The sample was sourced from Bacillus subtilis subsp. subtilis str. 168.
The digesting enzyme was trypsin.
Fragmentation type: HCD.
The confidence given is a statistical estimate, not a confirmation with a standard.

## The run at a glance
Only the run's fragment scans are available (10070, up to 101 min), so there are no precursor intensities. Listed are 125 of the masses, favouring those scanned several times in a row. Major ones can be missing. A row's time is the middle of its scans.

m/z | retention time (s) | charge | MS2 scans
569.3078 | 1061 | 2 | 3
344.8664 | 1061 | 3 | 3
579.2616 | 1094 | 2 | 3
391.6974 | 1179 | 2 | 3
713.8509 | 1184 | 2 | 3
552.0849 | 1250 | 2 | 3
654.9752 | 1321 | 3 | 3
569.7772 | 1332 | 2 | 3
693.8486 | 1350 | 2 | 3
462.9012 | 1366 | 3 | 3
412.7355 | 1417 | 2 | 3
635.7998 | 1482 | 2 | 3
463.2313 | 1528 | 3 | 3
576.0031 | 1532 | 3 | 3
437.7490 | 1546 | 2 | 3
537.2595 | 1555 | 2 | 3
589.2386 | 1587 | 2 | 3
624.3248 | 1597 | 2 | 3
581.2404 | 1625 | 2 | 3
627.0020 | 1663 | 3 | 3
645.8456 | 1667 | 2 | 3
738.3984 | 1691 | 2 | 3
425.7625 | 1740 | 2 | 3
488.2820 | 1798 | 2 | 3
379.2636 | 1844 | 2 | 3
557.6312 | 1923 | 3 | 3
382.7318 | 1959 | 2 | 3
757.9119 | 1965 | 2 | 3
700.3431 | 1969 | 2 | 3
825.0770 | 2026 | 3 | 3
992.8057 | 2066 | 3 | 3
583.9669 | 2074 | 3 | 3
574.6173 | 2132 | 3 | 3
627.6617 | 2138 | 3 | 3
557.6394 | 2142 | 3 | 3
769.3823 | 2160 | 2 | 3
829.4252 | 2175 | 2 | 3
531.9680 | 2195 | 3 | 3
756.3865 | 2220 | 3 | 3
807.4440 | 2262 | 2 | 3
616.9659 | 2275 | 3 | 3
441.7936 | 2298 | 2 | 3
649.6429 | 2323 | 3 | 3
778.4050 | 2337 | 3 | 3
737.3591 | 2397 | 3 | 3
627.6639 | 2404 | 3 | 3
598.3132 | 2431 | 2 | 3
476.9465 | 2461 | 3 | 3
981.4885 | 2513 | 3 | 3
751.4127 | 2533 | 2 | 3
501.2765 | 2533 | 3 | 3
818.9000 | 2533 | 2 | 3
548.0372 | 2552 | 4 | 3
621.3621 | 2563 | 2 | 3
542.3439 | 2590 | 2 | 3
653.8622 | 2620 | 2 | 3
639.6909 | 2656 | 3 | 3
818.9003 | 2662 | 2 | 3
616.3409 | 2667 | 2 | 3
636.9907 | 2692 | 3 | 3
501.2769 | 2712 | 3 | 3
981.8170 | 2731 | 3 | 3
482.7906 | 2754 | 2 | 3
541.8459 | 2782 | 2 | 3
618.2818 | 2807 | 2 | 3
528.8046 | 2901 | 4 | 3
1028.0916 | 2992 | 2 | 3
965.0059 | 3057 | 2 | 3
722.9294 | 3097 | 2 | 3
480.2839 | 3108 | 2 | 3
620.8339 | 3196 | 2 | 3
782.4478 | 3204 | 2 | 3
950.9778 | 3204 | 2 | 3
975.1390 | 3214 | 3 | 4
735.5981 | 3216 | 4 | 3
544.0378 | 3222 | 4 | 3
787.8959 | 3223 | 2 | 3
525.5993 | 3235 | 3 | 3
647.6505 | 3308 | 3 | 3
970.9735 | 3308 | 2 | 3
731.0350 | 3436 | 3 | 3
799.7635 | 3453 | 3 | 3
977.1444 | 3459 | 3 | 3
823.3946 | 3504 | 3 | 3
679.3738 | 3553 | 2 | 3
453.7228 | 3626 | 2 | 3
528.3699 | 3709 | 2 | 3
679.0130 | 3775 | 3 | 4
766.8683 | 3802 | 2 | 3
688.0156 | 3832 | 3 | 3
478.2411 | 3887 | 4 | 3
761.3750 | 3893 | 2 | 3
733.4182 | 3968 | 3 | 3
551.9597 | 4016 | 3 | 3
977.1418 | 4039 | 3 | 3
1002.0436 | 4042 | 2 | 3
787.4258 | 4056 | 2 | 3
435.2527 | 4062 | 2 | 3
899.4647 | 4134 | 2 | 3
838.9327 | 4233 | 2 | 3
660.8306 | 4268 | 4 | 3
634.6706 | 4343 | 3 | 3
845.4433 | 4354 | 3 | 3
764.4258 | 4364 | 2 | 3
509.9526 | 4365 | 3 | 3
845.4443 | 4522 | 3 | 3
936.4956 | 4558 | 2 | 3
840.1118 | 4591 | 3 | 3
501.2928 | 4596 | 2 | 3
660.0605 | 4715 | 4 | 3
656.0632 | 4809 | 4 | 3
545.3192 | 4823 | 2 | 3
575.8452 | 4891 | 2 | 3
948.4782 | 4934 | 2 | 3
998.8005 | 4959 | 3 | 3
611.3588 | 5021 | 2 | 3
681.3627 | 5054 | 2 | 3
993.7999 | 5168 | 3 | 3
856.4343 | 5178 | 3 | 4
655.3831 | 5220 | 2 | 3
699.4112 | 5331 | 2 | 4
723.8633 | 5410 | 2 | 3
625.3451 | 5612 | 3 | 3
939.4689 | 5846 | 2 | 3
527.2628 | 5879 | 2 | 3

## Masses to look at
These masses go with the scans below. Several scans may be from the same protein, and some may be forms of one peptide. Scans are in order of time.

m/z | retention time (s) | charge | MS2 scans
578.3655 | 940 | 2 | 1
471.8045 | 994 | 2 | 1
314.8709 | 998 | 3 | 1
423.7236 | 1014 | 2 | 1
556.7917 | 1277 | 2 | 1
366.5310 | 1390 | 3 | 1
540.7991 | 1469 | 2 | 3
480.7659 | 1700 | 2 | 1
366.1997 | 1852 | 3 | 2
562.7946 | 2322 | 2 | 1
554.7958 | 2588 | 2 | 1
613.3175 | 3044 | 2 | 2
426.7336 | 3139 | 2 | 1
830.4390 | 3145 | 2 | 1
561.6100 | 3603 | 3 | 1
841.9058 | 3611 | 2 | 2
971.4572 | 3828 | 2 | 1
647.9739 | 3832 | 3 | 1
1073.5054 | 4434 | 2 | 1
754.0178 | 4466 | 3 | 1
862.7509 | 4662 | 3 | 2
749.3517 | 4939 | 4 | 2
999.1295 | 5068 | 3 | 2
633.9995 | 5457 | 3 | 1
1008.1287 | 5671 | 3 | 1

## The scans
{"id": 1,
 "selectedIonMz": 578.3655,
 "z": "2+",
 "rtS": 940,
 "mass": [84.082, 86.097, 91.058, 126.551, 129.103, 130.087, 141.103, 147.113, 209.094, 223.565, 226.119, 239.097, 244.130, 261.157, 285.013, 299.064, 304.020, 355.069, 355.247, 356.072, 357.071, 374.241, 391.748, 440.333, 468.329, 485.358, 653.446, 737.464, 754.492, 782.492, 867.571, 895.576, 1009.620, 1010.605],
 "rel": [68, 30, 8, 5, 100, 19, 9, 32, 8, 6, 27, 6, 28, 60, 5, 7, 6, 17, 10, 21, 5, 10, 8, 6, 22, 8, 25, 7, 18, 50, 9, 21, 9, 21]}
Matches:
  RVVLK(cam)ELNK [fair, 70%]
  RVVLKE(cam)LNK [speculative, 5%]
Positional isomers that this scan does not fully resolve.
Fragment annotation for the first candidate:
84.08,imm. K-NH3
86.10,imm. L/I
129.10,y1-H2O
130.09,y1-NH3
147.11,y1
244.13,y2-NH3
261.16,y2
355.25,b3
374.24,y3
391.75,b6²⁺
440.33,a4
468.33,b4
653.45,b5
754.49,a6
782.49,b6
895.58,b7
1009.62,b8

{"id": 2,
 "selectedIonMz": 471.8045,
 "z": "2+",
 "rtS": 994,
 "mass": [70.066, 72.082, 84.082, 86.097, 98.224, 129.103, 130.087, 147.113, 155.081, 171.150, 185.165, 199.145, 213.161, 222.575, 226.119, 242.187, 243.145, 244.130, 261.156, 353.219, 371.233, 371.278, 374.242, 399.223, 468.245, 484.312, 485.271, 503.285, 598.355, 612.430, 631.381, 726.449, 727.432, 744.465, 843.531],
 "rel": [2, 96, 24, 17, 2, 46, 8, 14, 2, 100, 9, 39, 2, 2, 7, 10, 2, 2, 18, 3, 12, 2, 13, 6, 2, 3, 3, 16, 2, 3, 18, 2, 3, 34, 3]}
Matches:
  VVLKELNK [firm, 99%]
Fragment annotation:
72.08,imm. V
84.08,imm. K-NH3
86.10,imm. L/I
129.10,y1-H2O
130.09,y1-NH3
147.11,y1
171.15,a2
185.17,VL-CO internal
199.15,b2
213.16,VL internal
242.19,LK internal
243.15,y2-H2O
244.13,y2-NH3
261.16,y2
353.22,LKE-H2O internal
371.23,LKE internal
374.24,y3
484.31,LKEL internal
485.27,y4-H2O
503.29,y4
631.38,y5
726.45,y6-H2O
727.43,y6-NH3
744.47,y6
843.53,y7

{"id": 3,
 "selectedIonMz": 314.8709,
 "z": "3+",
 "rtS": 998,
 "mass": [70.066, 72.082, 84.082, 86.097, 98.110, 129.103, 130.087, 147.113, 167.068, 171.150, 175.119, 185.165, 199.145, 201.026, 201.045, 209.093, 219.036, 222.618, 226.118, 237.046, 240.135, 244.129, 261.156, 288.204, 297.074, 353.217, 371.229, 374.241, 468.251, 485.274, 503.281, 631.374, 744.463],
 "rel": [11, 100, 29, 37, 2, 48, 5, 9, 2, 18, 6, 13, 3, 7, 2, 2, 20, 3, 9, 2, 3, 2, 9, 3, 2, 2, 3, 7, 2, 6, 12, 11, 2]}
The same neutral mass as scan 2, at another charge and at about the same time. Shared peaks include that scan's b2, y1, y2, y3, y4, y5 and y6.
Matches:
  VVLKELNK [firm, 99%]
Fragment annotation:
72.08,imm. V
84.08,imm. K-NH3
86.10,imm. L/I
129.10,y1-H2O
130.09,y1-NH3
147.11,y1
171.15,a2
199.15,b2
244.13,y2-NH3
261.16,y2
353.22,LKE-H2O internal
371.23,LKE internal
374.24,y3
485.27,y4-H2O
503.28,y4
631.37,y5
744.46,y6

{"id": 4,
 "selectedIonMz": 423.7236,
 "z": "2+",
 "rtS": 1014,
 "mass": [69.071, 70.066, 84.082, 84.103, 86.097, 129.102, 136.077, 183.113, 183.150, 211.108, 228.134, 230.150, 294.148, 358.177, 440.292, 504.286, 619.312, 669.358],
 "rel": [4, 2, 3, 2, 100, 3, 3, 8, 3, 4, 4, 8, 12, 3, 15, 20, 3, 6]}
Matches:
  INDPIM(ox)K [good, 95%]
Fragment annotation:
70.07,imm. P
84.08,imm. K-NH3
86.10,imm. L/I
129.10,y1-H2O
211.11,b2-NH3
228.13,b2
230.15,y2-CH4SO
294.15,y2
358.18,y6-H2O²⁺
504.29,y4
619.31,y5
669.36,y6-CH4SO

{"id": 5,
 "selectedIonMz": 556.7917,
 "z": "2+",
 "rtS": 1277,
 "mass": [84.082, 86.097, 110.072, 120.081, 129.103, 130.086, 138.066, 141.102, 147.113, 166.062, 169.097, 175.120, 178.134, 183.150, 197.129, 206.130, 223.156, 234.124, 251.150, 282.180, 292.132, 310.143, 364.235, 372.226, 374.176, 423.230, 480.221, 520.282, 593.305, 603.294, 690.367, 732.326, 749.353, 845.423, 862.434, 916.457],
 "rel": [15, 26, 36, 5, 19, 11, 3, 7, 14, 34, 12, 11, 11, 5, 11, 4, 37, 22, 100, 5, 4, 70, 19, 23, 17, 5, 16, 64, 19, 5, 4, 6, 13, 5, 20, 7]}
Matches:
  LHINDPIM(diox)K [good, 90%]
Fragment annotation:
84.08,imm. K-NH3
86.10,imm. L/I
110.07,imm. H
129.10,y1-H2O
130.09,y1-NH3
147.11,y1
223.16,a2
251.15,b2
292.13,y2-H2O
310.14,y2
364.24,b3
374.18,PIM(diox) internal
423.23,y3
480.22,HIND internal
520.28,y4
593.31,b5
690.37,b6
732.33,y6-NH3
749.35,y6
862.43,y7

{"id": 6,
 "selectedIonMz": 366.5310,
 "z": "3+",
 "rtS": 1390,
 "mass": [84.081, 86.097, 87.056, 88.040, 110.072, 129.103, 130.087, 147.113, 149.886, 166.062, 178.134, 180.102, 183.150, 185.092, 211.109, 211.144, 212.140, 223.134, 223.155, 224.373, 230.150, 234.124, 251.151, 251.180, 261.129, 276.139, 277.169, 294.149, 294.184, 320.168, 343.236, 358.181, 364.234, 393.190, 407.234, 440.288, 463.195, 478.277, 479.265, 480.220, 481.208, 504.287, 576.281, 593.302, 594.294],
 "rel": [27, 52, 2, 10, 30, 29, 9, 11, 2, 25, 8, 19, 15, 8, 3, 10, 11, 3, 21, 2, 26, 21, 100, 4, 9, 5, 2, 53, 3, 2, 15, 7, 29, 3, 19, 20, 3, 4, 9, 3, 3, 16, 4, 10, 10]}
Matches:
  LHIDDPIM(ox)K [good, 85%]
Fragment annotation:
84.08,imm. K-NH3
86.10,imm. L/I
88.04,imm. D
110.07,imm. H
129.10,y1-H2O
130.09,y1-NH3
147.11,y1
183.15,PI-CO internal
211.14,PI internal
223.16,a2
230.15,y2-CH4SO
251.15,b2
261.13,IM(ox) internal
276.14,y2-H2O
294.15,y2
343.24,y3-CH4SO
358.18,PIM(ox) internal
364.23,b3
407.23,y3
440.29,y4-CH4SO
479.27,b4
481.21,HIDD internal
504.29,y4
576.28,b5-H2O
594.29,b5

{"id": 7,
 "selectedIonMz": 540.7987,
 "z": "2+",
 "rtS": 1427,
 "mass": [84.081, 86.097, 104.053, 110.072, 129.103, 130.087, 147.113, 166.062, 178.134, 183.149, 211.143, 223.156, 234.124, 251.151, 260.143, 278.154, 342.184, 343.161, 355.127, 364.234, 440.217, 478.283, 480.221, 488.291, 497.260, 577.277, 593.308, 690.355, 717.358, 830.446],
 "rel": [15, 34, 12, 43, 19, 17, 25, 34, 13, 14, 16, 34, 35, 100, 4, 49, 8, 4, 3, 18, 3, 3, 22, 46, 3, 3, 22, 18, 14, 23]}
Relative to scan 5, this peptide measures about 31.99 Da lighter. Recurring here: that scan's b2, b3, b5, b6 and y1. Shifted by that mass: scan 5's y2 to 278.15, y4 to 488.29, y6 to 717.36, y7 to 830.45.
Matches:
  LHINDPIMK [firm, 99%]
Fragment annotation:
84.08,imm. K-NH3
86.10,imm. L/I
104.05,imm. M
110.07,imm. H
129.10,y1-H2O
130.09,y1-NH3
147.11,y1
183.15,PI-CO internal
211.14,PI internal
223.16,a2
251.15,b2
260.14,y2-H2O
278.15,y2
342.18,PIM internal
343.16,IND internal
364.23,b3
440.22,INDP internal
478.28,b4
480.22,HIND internal
488.29,y4
593.31,b5
690.36,b6
717.36,y6
830.45,y7

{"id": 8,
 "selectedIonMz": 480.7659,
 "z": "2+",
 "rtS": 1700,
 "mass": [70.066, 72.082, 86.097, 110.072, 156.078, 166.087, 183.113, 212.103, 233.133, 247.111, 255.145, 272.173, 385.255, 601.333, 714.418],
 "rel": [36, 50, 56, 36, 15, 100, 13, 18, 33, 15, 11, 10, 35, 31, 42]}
Matches:
  VM(ox)LTDIPR [firm, 99%]
Fragment annotation:
70.07,imm. P
72.08,imm. V
86.10,imm. L/I
183.11,b2-CH4SO
247.11,b2
255.15,y2-NH3
272.17,y2
385.26,y3
601.33,y5
714.42,y6

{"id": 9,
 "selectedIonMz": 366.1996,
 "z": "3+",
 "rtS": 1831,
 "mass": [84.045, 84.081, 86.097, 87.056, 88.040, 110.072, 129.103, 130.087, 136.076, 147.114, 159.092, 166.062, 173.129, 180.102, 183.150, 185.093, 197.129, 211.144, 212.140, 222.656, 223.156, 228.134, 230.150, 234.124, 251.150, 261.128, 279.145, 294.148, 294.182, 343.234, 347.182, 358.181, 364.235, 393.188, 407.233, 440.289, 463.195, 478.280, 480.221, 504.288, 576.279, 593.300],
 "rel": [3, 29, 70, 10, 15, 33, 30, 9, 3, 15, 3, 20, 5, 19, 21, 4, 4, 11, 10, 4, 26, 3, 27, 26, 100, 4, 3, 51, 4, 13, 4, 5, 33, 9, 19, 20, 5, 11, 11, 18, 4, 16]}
Relative to scan 7, the neutral mass is about 15.99 Da heavier. Shared peaks include scan 7's b2, b3, b4, b5 and y1. Shifted by that mass: that scan's y2 to 294.15, y4 to 504.29.
Matches:
  LHINDPIM(ox)K [firm, 99%]
Fragment annotation:
84.08,imm. K-NH3
86.10,imm. L/I
87.06,imm. N
88.04,imm. D
110.07,imm. H
129.10,y1-H2O
130.09,y1-NH3
147.11,y1
183.15,PI-CO internal
211.14,PI internal
223.16,a2
228.13,IN internal
230.15,y2-CH4SO
251.15,b2
261.13,IM(ox) internal
294.15,y2
343.23,y3-CH4SO
358.18,y6-H2O²⁺
364.24,b3
407.23,y3
440.29,y4-CH4SO
478.28,b4
480.22,HIND internal
504.29,y4
576.28,b5-NH3
593.30,b5

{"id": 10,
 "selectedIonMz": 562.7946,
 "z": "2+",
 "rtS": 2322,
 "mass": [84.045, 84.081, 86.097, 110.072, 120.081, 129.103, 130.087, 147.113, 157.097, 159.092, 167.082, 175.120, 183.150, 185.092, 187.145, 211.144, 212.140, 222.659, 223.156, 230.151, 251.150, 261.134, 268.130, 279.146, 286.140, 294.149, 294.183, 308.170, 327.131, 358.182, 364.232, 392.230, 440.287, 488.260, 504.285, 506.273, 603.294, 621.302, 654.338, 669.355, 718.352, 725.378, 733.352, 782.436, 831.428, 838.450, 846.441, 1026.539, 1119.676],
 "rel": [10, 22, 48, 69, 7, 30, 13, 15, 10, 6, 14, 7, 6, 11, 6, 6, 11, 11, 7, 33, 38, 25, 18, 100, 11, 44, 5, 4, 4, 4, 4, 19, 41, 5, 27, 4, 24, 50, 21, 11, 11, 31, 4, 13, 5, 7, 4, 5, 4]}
Against scan 9, this peptide measures about 28.00 Da heavier. The peaks in common include that scan's y1, y2 and y4. Shifted by that mass: that scan's b2 to 279.15, b3 to 392.23, b4 to 506.27, b5 to 621.30.
Matches:
  (fo)-LHINDPIM(ox)K [good, 90%]
Fragment annotation:
84.08,imm. K-NH3
86.10,imm. L/I
110.07,imm. H
129.10,y1-H2O
130.09,y1-NH3
147.11,y1
183.15,PI-CO internal
211.14,PI internal
230.15,y2-CH4SO
251.15,a2
261.13,b2-H2O
279.15,b2
294.15,y2
327.13,NDP internal
358.18,PIM(ox) internal
364.23,a3
392.23,b3
440.29,y4-CH4SO
488.26,b4-H2O
504.29,y4
506.27,b4
603.29,b5-H2O
621.30,b5
669.36,y6-CH4SO
718.35,b6
733.35,y6
846.44,y7

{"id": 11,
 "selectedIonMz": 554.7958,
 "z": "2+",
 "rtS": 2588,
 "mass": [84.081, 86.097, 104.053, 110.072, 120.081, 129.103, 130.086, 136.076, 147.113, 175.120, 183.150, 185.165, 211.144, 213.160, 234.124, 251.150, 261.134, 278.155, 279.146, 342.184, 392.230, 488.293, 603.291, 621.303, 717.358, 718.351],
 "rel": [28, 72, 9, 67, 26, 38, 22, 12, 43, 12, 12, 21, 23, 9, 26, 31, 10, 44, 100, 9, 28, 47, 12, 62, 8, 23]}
Compared with scan 10, the neutral mass is about 16.00 Da lighter. The peaks in common include that scan's b2, b3, b5, b6 and y1. Shifted by that mass: that scan's y2 to 278.16, y4 to 488.29, y6 to 717.36.
Matches:
  (fo)-LHINDPIMK [good, 90%]
Fragment annotation:
84.08,imm. K-NH3
86.10,imm. L/I
104.05,imm. M
110.07,imm. H
129.10,y1-H2O
130.09,y1-NH3
147.11,y1
183.15,PI-CO internal
211.14,PI internal
251.15,a2
261.13,b2-H2O
278.16,y2
279.15,b2
342.18,PIM internal
392.23,b3
488.29,y4
603.29,b5-H2O
621.30,b5
717.36,y6
718.35,b6

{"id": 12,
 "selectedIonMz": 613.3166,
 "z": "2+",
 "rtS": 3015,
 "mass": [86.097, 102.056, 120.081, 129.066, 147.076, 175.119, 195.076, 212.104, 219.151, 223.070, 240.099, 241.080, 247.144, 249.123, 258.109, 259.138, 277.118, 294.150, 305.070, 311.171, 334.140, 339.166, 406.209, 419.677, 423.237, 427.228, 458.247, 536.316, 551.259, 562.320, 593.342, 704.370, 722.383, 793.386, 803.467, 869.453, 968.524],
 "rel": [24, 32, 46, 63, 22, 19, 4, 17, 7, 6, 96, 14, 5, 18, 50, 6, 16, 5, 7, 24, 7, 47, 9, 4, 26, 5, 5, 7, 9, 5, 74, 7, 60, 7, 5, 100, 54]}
Matches:
  EQVFEGIFTR [firm, 99%]
Fragment annotation:
86.10,imm. L/I
102.06,a1
120.08,imm. F
175.12,y1
219.15,VF-CO internal
240.10,b2-H2O
241.08,b2-NH3
247.14,VF internal
249.12,FT internal
258.11,b2
259.14,y2-NH3
277.12,FE internal
334.14,FEG internal
339.17,b3-H2O
406.21,y3-NH3
423.24,y3
536.32,y4
593.34,y5
704.37,y6-H2O
722.38,y6
869.45,y7
968.52,y8

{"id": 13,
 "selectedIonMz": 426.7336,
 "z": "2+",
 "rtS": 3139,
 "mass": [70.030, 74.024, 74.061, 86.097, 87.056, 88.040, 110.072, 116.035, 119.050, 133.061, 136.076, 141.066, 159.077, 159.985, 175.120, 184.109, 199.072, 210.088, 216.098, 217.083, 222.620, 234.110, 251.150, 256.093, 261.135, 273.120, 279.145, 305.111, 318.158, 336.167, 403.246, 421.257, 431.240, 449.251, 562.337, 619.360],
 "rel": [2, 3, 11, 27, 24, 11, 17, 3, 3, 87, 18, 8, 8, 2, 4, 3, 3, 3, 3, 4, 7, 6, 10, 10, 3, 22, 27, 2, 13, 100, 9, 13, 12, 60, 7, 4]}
Matches: unknown

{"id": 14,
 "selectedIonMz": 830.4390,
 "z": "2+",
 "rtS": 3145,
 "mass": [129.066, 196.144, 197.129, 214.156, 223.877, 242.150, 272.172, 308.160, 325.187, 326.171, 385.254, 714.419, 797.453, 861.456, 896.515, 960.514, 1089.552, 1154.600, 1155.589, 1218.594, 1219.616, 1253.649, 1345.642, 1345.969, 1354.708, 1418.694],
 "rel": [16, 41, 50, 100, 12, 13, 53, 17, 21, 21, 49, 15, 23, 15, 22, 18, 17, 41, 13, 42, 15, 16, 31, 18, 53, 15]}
Compared with scan 8, the neutral mass is about 699.35 Da heavier. The peaks in common include scan 8's y2, y3 and y6.
Matches:
  QITVEEVM(ox)LTDIPR [firm, 99%]
Fragment annotation:
214.16,a2
242.15,b2
272.17,y2
325.19,b3-H2O
326.17,b3-NH3
385.25,y3
714.42,y6
797.45,y7-CH4SO
861.46,y7
896.52,y8-CH4SO
960.51,y8
1089.55,y9
1154.60,y10-CH4SO
1218.59,y10
1354.71,y12-CH4SO
1418.69,y12

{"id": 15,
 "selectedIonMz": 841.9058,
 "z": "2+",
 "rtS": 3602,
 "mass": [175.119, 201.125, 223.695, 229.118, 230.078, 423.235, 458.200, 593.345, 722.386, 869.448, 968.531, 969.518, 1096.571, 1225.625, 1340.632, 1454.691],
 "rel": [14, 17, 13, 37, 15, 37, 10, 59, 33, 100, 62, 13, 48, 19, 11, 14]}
Against scan 12, this peptide measures about 457.18 Da heavier. Shared peaks include that scan's y1, y3, y5, y6, y7 and y8.
Matches:
  VENDEQVFEGIFTR [firm, 99%]
Fragment annotation:
175.12,y1
201.13,a2
229.12,b2
230.08,ND internal
423.24,y3
593.35,y5
722.39,y6
869.45,y7
968.53,y8
1096.57,y9
1225.63,y10
1340.63,y11
1454.69,y12

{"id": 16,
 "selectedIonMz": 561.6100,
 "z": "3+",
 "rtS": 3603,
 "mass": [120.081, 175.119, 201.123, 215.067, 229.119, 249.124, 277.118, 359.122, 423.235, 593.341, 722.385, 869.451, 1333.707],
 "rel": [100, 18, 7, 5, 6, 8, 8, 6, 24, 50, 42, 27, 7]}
The same neutral mass as scan 15, at another charge and at about the same time. Shared peaks include scan 15's b2, y1, y3, y5, y6 and y7.
Matches:
  VENDEQVFEGIFTR [good, 90%]
Fragment annotation:
120.08,imm. F
175.12,y1
201.12,a2
229.12,b2
249.12,FT internal
277.12,FE internal
359.12,END internal
423.24,y3
593.34,y5
722.39,y6
869.45,y7

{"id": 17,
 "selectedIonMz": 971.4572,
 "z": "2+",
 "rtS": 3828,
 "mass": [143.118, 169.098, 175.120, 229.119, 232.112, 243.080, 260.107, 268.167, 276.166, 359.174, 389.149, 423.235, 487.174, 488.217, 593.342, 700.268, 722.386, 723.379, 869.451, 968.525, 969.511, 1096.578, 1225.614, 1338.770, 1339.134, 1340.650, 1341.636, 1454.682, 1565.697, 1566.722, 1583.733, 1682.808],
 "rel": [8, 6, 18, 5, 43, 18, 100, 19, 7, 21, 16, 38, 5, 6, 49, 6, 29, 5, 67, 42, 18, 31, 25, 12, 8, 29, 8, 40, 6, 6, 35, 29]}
Against scan 16, the neutral mass is about 259.09 Da heavier. Shared peaks include scan 16's y1, y3, y5, y6 and y7. Moved by the same mass: that scan's b2 to 488.22 (b4 here).
Matches:
  VC(cam)VENDEQVFEGIFTR [firm, 99%]
Fragment annotation:
175.12,y1
229.12,VE internal
232.11,a2
260.11,b2
276.17,y2
359.17,b3
389.15,C(cam)VE internal
423.24,y3
487.17,NDEQ internal
488.22,b4
593.34,y5
700.27,b6-NH3
722.39,y6
869.45,y7
968.53,y8
1096.58,y9
1225.61,y10
1340.65,y11
1454.68,y12
1566.72,y13-NH3
1583.73,y13
1682.81,y14

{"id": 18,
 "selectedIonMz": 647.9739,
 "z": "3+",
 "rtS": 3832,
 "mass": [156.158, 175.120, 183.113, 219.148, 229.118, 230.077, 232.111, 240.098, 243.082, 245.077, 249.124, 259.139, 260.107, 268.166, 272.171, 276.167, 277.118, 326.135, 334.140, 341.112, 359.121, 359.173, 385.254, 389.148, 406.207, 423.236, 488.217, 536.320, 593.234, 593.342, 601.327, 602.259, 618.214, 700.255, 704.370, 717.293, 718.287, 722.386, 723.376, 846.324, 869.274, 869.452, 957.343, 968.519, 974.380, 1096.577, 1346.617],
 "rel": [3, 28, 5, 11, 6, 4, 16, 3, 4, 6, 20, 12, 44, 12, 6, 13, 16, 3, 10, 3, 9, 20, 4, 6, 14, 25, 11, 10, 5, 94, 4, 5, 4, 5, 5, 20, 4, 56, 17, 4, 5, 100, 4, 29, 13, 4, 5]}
Same neutral mass as scan 17, at another charge and at about the same time. Recurring here: that scan's y1, y2, y3, y5, y6, y7, y8 and y9.
Matches:
  VC(cam)VENDEQVFEGIFTR [firm, 99%]
Fragment annotation:
175.12,y1
229.12,VE internal
230.08,ND internal
232.11,a2
245.08,DE internal
249.12,FT internal
259.14,y2-NH3
260.11,b2
276.17,y2
277.12,FE internal
334.14,FEG internal
341.11,END-H2O internal
359.12,END internal
359.17,b3
389.15,C(cam)VE internal
406.21,y3-NH3
423.24,y3
488.22,b4
536.32,y4
593.34,y5
602.26,b5
700.26,b6-NH3
704.37,y6-H2O
717.29,b6
722.39,y6
846.32,b7
869.45,y7
968.52,y8
974.38,b8
1096.58,y9

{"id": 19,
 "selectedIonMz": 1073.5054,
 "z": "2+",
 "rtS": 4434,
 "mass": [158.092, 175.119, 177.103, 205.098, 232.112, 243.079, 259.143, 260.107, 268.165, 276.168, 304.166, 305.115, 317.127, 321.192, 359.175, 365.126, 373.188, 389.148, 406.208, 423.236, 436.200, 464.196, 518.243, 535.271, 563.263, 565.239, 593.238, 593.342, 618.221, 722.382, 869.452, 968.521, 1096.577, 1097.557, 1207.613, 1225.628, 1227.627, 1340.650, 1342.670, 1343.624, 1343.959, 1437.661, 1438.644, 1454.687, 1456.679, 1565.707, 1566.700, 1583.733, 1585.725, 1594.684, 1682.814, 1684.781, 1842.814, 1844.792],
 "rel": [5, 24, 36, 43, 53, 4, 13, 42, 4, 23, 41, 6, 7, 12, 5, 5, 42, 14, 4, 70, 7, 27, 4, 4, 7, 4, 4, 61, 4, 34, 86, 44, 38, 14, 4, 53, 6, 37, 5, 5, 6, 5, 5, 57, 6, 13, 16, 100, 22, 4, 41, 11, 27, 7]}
Against scan 18, this peptide measures about 204.10 Da heavier. The peaks in common include that scan's y1, y2, y3, y5, y6, y7, y8 and y9. Moved by the same mass: that scan's b2 to 464.20 (b4 here), b3 to 563.26 (b5 here).
Matches:
  GFVC(cam)VENDEQVFEGIFTR [firm, 99%]
Fragment annotation:
158.09,y1-NH3
175.12,y1
177.10,a2
205.10,b2
232.11,VC(cam)-CO internal
259.14,y2-NH3
260.11,VC(cam) internal
276.17,y2
304.17,b3
359.18,VC(cam)V internal
389.15,C(cam)VE internal
406.21,y3-NH3
423.24,y3
436.20,a4
464.20,b4
535.27,a5
563.26,b5
593.34,y5
722.38,y6
869.45,y7
968.52,y8
1096.58,y9
1207.61,y10-H2O
1225.63,y10
1340.65,y11
1437.66,y12-NH3
1454.69,y12
1565.71,y13-H2O
1566.70,y13-NH3
1583.73,y13
1682.81,y14
1842.81,y15

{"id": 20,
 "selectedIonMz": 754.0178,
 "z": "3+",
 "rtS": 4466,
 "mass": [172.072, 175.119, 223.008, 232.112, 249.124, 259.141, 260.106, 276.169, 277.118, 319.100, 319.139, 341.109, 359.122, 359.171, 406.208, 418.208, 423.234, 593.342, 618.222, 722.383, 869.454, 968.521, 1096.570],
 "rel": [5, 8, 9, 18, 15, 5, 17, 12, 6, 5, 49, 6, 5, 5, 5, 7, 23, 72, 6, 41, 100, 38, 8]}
Relative to scan 19, the neutral mass is about 114.04 Da heavier. The peaks in common include that scan's y1, y2, y3, y5, y6, y7, y8 and y9. Moved by the same mass: scan 19's b2 to 319.14 (b3 here), b3 to 418.21 (b4 here).
Matches:
  NGFVC(cam)VENDEQVFEGIFTR [firm, 99%]
Fragment annotation:
172.07,b2
175.12,y1
232.11,VC(cam)-CO internal
249.12,FT internal
259.14,y2-NH3
260.11,VC(cam) internal
276.17,y2
277.12,FE internal
319.14,b3
341.11,END-H2O internal
359.12,END internal
406.21,y3-NH3
418.21,b4
423.23,y3
593.34,y5
722.38,y6
869.45,y7
968.52,y8
1096.57,y9

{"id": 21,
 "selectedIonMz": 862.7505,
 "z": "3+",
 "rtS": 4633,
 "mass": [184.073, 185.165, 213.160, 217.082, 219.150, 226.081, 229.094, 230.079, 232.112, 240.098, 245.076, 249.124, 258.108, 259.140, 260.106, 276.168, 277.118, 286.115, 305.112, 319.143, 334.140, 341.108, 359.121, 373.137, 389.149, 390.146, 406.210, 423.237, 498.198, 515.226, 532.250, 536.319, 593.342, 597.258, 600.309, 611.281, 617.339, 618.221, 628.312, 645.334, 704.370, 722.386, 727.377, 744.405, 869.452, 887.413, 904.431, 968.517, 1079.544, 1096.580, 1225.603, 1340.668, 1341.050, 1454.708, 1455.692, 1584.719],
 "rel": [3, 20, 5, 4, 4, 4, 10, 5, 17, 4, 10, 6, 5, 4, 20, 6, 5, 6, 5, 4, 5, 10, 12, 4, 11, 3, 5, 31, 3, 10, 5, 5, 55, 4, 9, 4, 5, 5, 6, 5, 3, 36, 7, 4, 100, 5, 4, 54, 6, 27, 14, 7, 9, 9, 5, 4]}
Relative to scan 20, the neutral mass is about 326.20 Da heavier. The peaks in common include scan 20's y2, y3, y5, y6, y7, y8 and y9. Moved by the same mass: that scan's b3 to 645.33 (b6 here), b4 to 744.41 (b7 here).
Matches:
  VINNGFVC(cam)VENDEQVFEGIFTR [firm, 99%]
Fragment annotation:
185.17,a2
213.16,b2
217.08,DE-CO internal
229.09,NN internal
230.08,ND internal
232.11,VC(cam)-CO internal
240.10,EQ-H2O internal
245.08,DE internal
249.12,FT internal
258.11,EQ internal
259.14,y2-NH3
260.11,VC(cam) internal
276.17,y2
277.12,FE internal
286.12,NNG internal
319.14,NGF internal
334.14,FEG internal
341.11,END-H2O internal
359.12,END internal
373.14,DEQ internal
389.15,C(cam)VE internal
406.21,y3-NH3
423.24,y3
536.32,y4
593.34,y5
617.34,a6
628.31,b6-NH3
645.33,b6
704.37,y6-H2O
722.39,y6
727.38,b7-NH3
744.41,b7
869.45,y7
887.41,b8-NH3
904.43,b8
968.52,y8
1079.54,y9-NH3
1096.58,y9
1225.60,y10
1340.67,y11
1454.71,y12

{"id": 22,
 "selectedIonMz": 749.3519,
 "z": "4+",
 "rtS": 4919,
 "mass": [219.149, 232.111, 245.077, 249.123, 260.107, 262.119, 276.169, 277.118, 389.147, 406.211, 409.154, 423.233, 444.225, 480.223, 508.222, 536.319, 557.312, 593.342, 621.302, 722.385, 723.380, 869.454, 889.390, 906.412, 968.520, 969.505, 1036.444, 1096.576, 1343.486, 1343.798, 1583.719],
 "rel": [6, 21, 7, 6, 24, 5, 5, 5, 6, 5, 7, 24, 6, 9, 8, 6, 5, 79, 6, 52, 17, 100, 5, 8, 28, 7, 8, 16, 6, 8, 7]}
Compared with scan 21, this peptide measures about 408.15 Da heavier. Shared peaks include that scan's y2, y3, y4, y5, y6, y7, y8 and y9. Moved by the same mass: scan 21's b2 to 621.30 (b6 here).
Matches:
  GFGM(ox)VINNGFVC(cam)VENDEQVFEGIFTR [firm, 99%]
Fragment annotation:
232.11,VC(cam)-CO internal
245.08,DE internal
249.12,FT internal
260.11,VC(cam) internal
262.12,b3
276.17,y2
277.12,FE internal
389.15,C(cam)VE internal
406.21,y3-NH3
409.15,b4
423.23,y3
444.23,b5-CH4SO
508.22,b5
536.32,y4
593.34,y5
621.30,b6
722.39,y6
869.45,y7
889.39,b9-NH3
906.41,b9
968.52,y8
1036.44,b10-NH3
1096.58,y9
1583.72,y13

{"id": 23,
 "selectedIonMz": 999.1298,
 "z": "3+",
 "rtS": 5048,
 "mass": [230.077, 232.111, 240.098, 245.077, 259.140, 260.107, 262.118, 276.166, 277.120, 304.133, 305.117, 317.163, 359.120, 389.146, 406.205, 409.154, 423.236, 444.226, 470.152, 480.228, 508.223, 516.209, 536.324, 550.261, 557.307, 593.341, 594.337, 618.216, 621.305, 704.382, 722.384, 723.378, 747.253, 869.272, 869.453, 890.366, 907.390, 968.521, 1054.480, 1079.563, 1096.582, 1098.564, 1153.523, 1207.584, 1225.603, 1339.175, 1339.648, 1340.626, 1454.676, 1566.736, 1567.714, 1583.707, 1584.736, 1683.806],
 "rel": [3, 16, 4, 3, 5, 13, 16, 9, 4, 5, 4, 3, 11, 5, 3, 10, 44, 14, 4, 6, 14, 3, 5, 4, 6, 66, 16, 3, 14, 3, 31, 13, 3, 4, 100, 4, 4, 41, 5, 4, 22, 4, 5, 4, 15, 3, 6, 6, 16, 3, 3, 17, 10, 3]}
Compared with scan 22, the neutral mass is about 0.99 Da heavier. The peaks in common include that scan's y3, y4, y5, y6, y7, y8, y9 and y13. Shifted by that mass: scan 22's b9 to 907.39.
Matches:
  GFGM(ox)VINN(deam)GFVC(cam)VENDEQVFEGIFTR [fair, 70%]
  GFGM(ox)VIN(deam)NGFVC(cam)VENDEQVFEGIFTR [speculative, 25%]
Positional isomers that this scan does not fully resolve.
Fragment annotation for the first candidate:
230.08,NN(deam) internal
232.11,VC(cam)-CO internal
245.08,DE internal
259.14,y2-NH3
260.11,VC(cam) internal
262.12,b3
276.17,y2
277.12,FE internal
304.13,GM(ox)V internal
359.12,END internal
406.21,y3-NH3
409.15,b4
423.24,y3
444.23,b5-CH4SO
480.23,a5
508.22,b5
536.32,y4
557.31,b6-CH4SO
593.34,y5
621.31,b6
704.38,y6-H2O
722.38,y6
869.45,y7
890.37,b9-NH3
907.39,b9
968.52,y8
1054.48,b10
1079.56,y9-NH3
1096.58,y9
1153.52,b11
1225.60,y10
1340.63,y11
1454.68,y12
1566.74,y13-NH3
1583.71,y13

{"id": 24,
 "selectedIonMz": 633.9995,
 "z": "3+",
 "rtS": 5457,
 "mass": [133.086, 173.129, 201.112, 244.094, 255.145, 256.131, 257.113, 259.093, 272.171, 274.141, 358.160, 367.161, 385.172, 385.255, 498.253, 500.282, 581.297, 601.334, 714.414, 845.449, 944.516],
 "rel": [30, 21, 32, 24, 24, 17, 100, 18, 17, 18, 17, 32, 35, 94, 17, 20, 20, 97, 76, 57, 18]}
Compared with scan 14, the neutral mass is about 240.11 Da heavier. Recurring here: that scan's y2, y3 and y6.
Matches:
  (fo)-LDQITVEEVMLTDIPR [good, 85%]
Fragment annotation:
244.09,DQ internal
255.15,y2-NH3
257.11,b2
259.09,EE internal
272.17,y2
358.16,VEE internal
367.16,b3-H2O
385.17,b3
385.26,y3
498.25,b4
500.28,y4
581.30,b5-H2O
601.33,y5
714.41,y6
845.45,y7
944.52,y8

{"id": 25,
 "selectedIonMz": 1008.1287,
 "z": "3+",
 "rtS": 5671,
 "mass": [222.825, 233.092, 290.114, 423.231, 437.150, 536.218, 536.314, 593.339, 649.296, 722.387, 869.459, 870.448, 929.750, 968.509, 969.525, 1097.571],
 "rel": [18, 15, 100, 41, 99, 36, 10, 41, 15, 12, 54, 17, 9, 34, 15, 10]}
Matches:
  (fo)-GFGM(ox)VINNGFVC(cam)VENDEQVFEGIFTR [tentative, 40%]
Fragment annotation:
233.09,b2
290.11,b3
423.23,y3
437.15,b4
536.22,b5
536.31,y4
593.34,y5
649.30,b6
722.39,y6
869.46,y7
968.51,y8

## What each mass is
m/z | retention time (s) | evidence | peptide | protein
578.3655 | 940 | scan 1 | RVVLK(cam)ELNK (uncertain) | darB, if the peptide is right
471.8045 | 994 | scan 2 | VVLKELNK | darB
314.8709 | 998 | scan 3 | VVLKELNK | darB
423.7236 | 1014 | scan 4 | INDPIM(ox)K | darB
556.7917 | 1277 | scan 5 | LHINDPIM(diox)K | darB
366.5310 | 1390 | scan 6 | LHIDDPIM(ox)K | darB (or a close relative)
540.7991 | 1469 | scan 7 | LHINDPIMK | darB
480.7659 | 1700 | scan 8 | VM(ox)LTDIPR | darB
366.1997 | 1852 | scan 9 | LHINDPIM(ox)K | darB
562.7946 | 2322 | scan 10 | (fo)-LHINDPIM(ox)K | darB
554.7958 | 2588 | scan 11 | (fo)-LHINDPIMK | darB
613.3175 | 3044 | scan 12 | EQVFEGIFTR | darB
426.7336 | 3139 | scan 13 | unlabelled | -
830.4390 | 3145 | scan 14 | QITVEEVM(ox)LTDIPR | darB
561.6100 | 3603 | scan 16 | VENDEQVFEGIFTR | darB
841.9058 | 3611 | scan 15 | VENDEQVFEGIFTR | darB
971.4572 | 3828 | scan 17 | VC(cam)VENDEQVFEGIFTR | darB
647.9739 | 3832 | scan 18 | VC(cam)VENDEQVFEGIFTR | darB
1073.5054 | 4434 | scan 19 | GFVC(cam)VENDEQVFEGIFTR | darB
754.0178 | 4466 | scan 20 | NGFVC(cam)VENDEQVFEGIFTR | darB
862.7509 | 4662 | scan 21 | VINNGFVC(cam)VENDEQVFEGIFTR | darB
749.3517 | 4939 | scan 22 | GFGM(ox)VINNGFVC(cam)VENDEQVFEGIFTR | darB
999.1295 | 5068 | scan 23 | GFGM(ox)VINN(deam)GFVC(cam)VENDEQVFEGIFTR (site uncertain) | darB
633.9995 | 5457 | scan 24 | (fo)-LDQITVEEVMLTDIPR | darB
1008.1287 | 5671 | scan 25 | (fo)-GFGM(ox)VINNGFVC(cam)VENDEQVFEGIFTR (only a guess) | darB, if the peptide is right

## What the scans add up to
- Scans 2, 3, 4, 5, 6, 7, 8, 9, 10, 11, 12, 14, 15, 16, 17, 18, 19, 20, 21, 22, 23 and 24: 14 peptides of Cyclic di-AMP receptor B (darB, O31698). These scans cover residues 81-131 and 133-140 of its 147 residues. 1 of the peptides could also come from a close relative. Scans 1 and 25 may belong here too.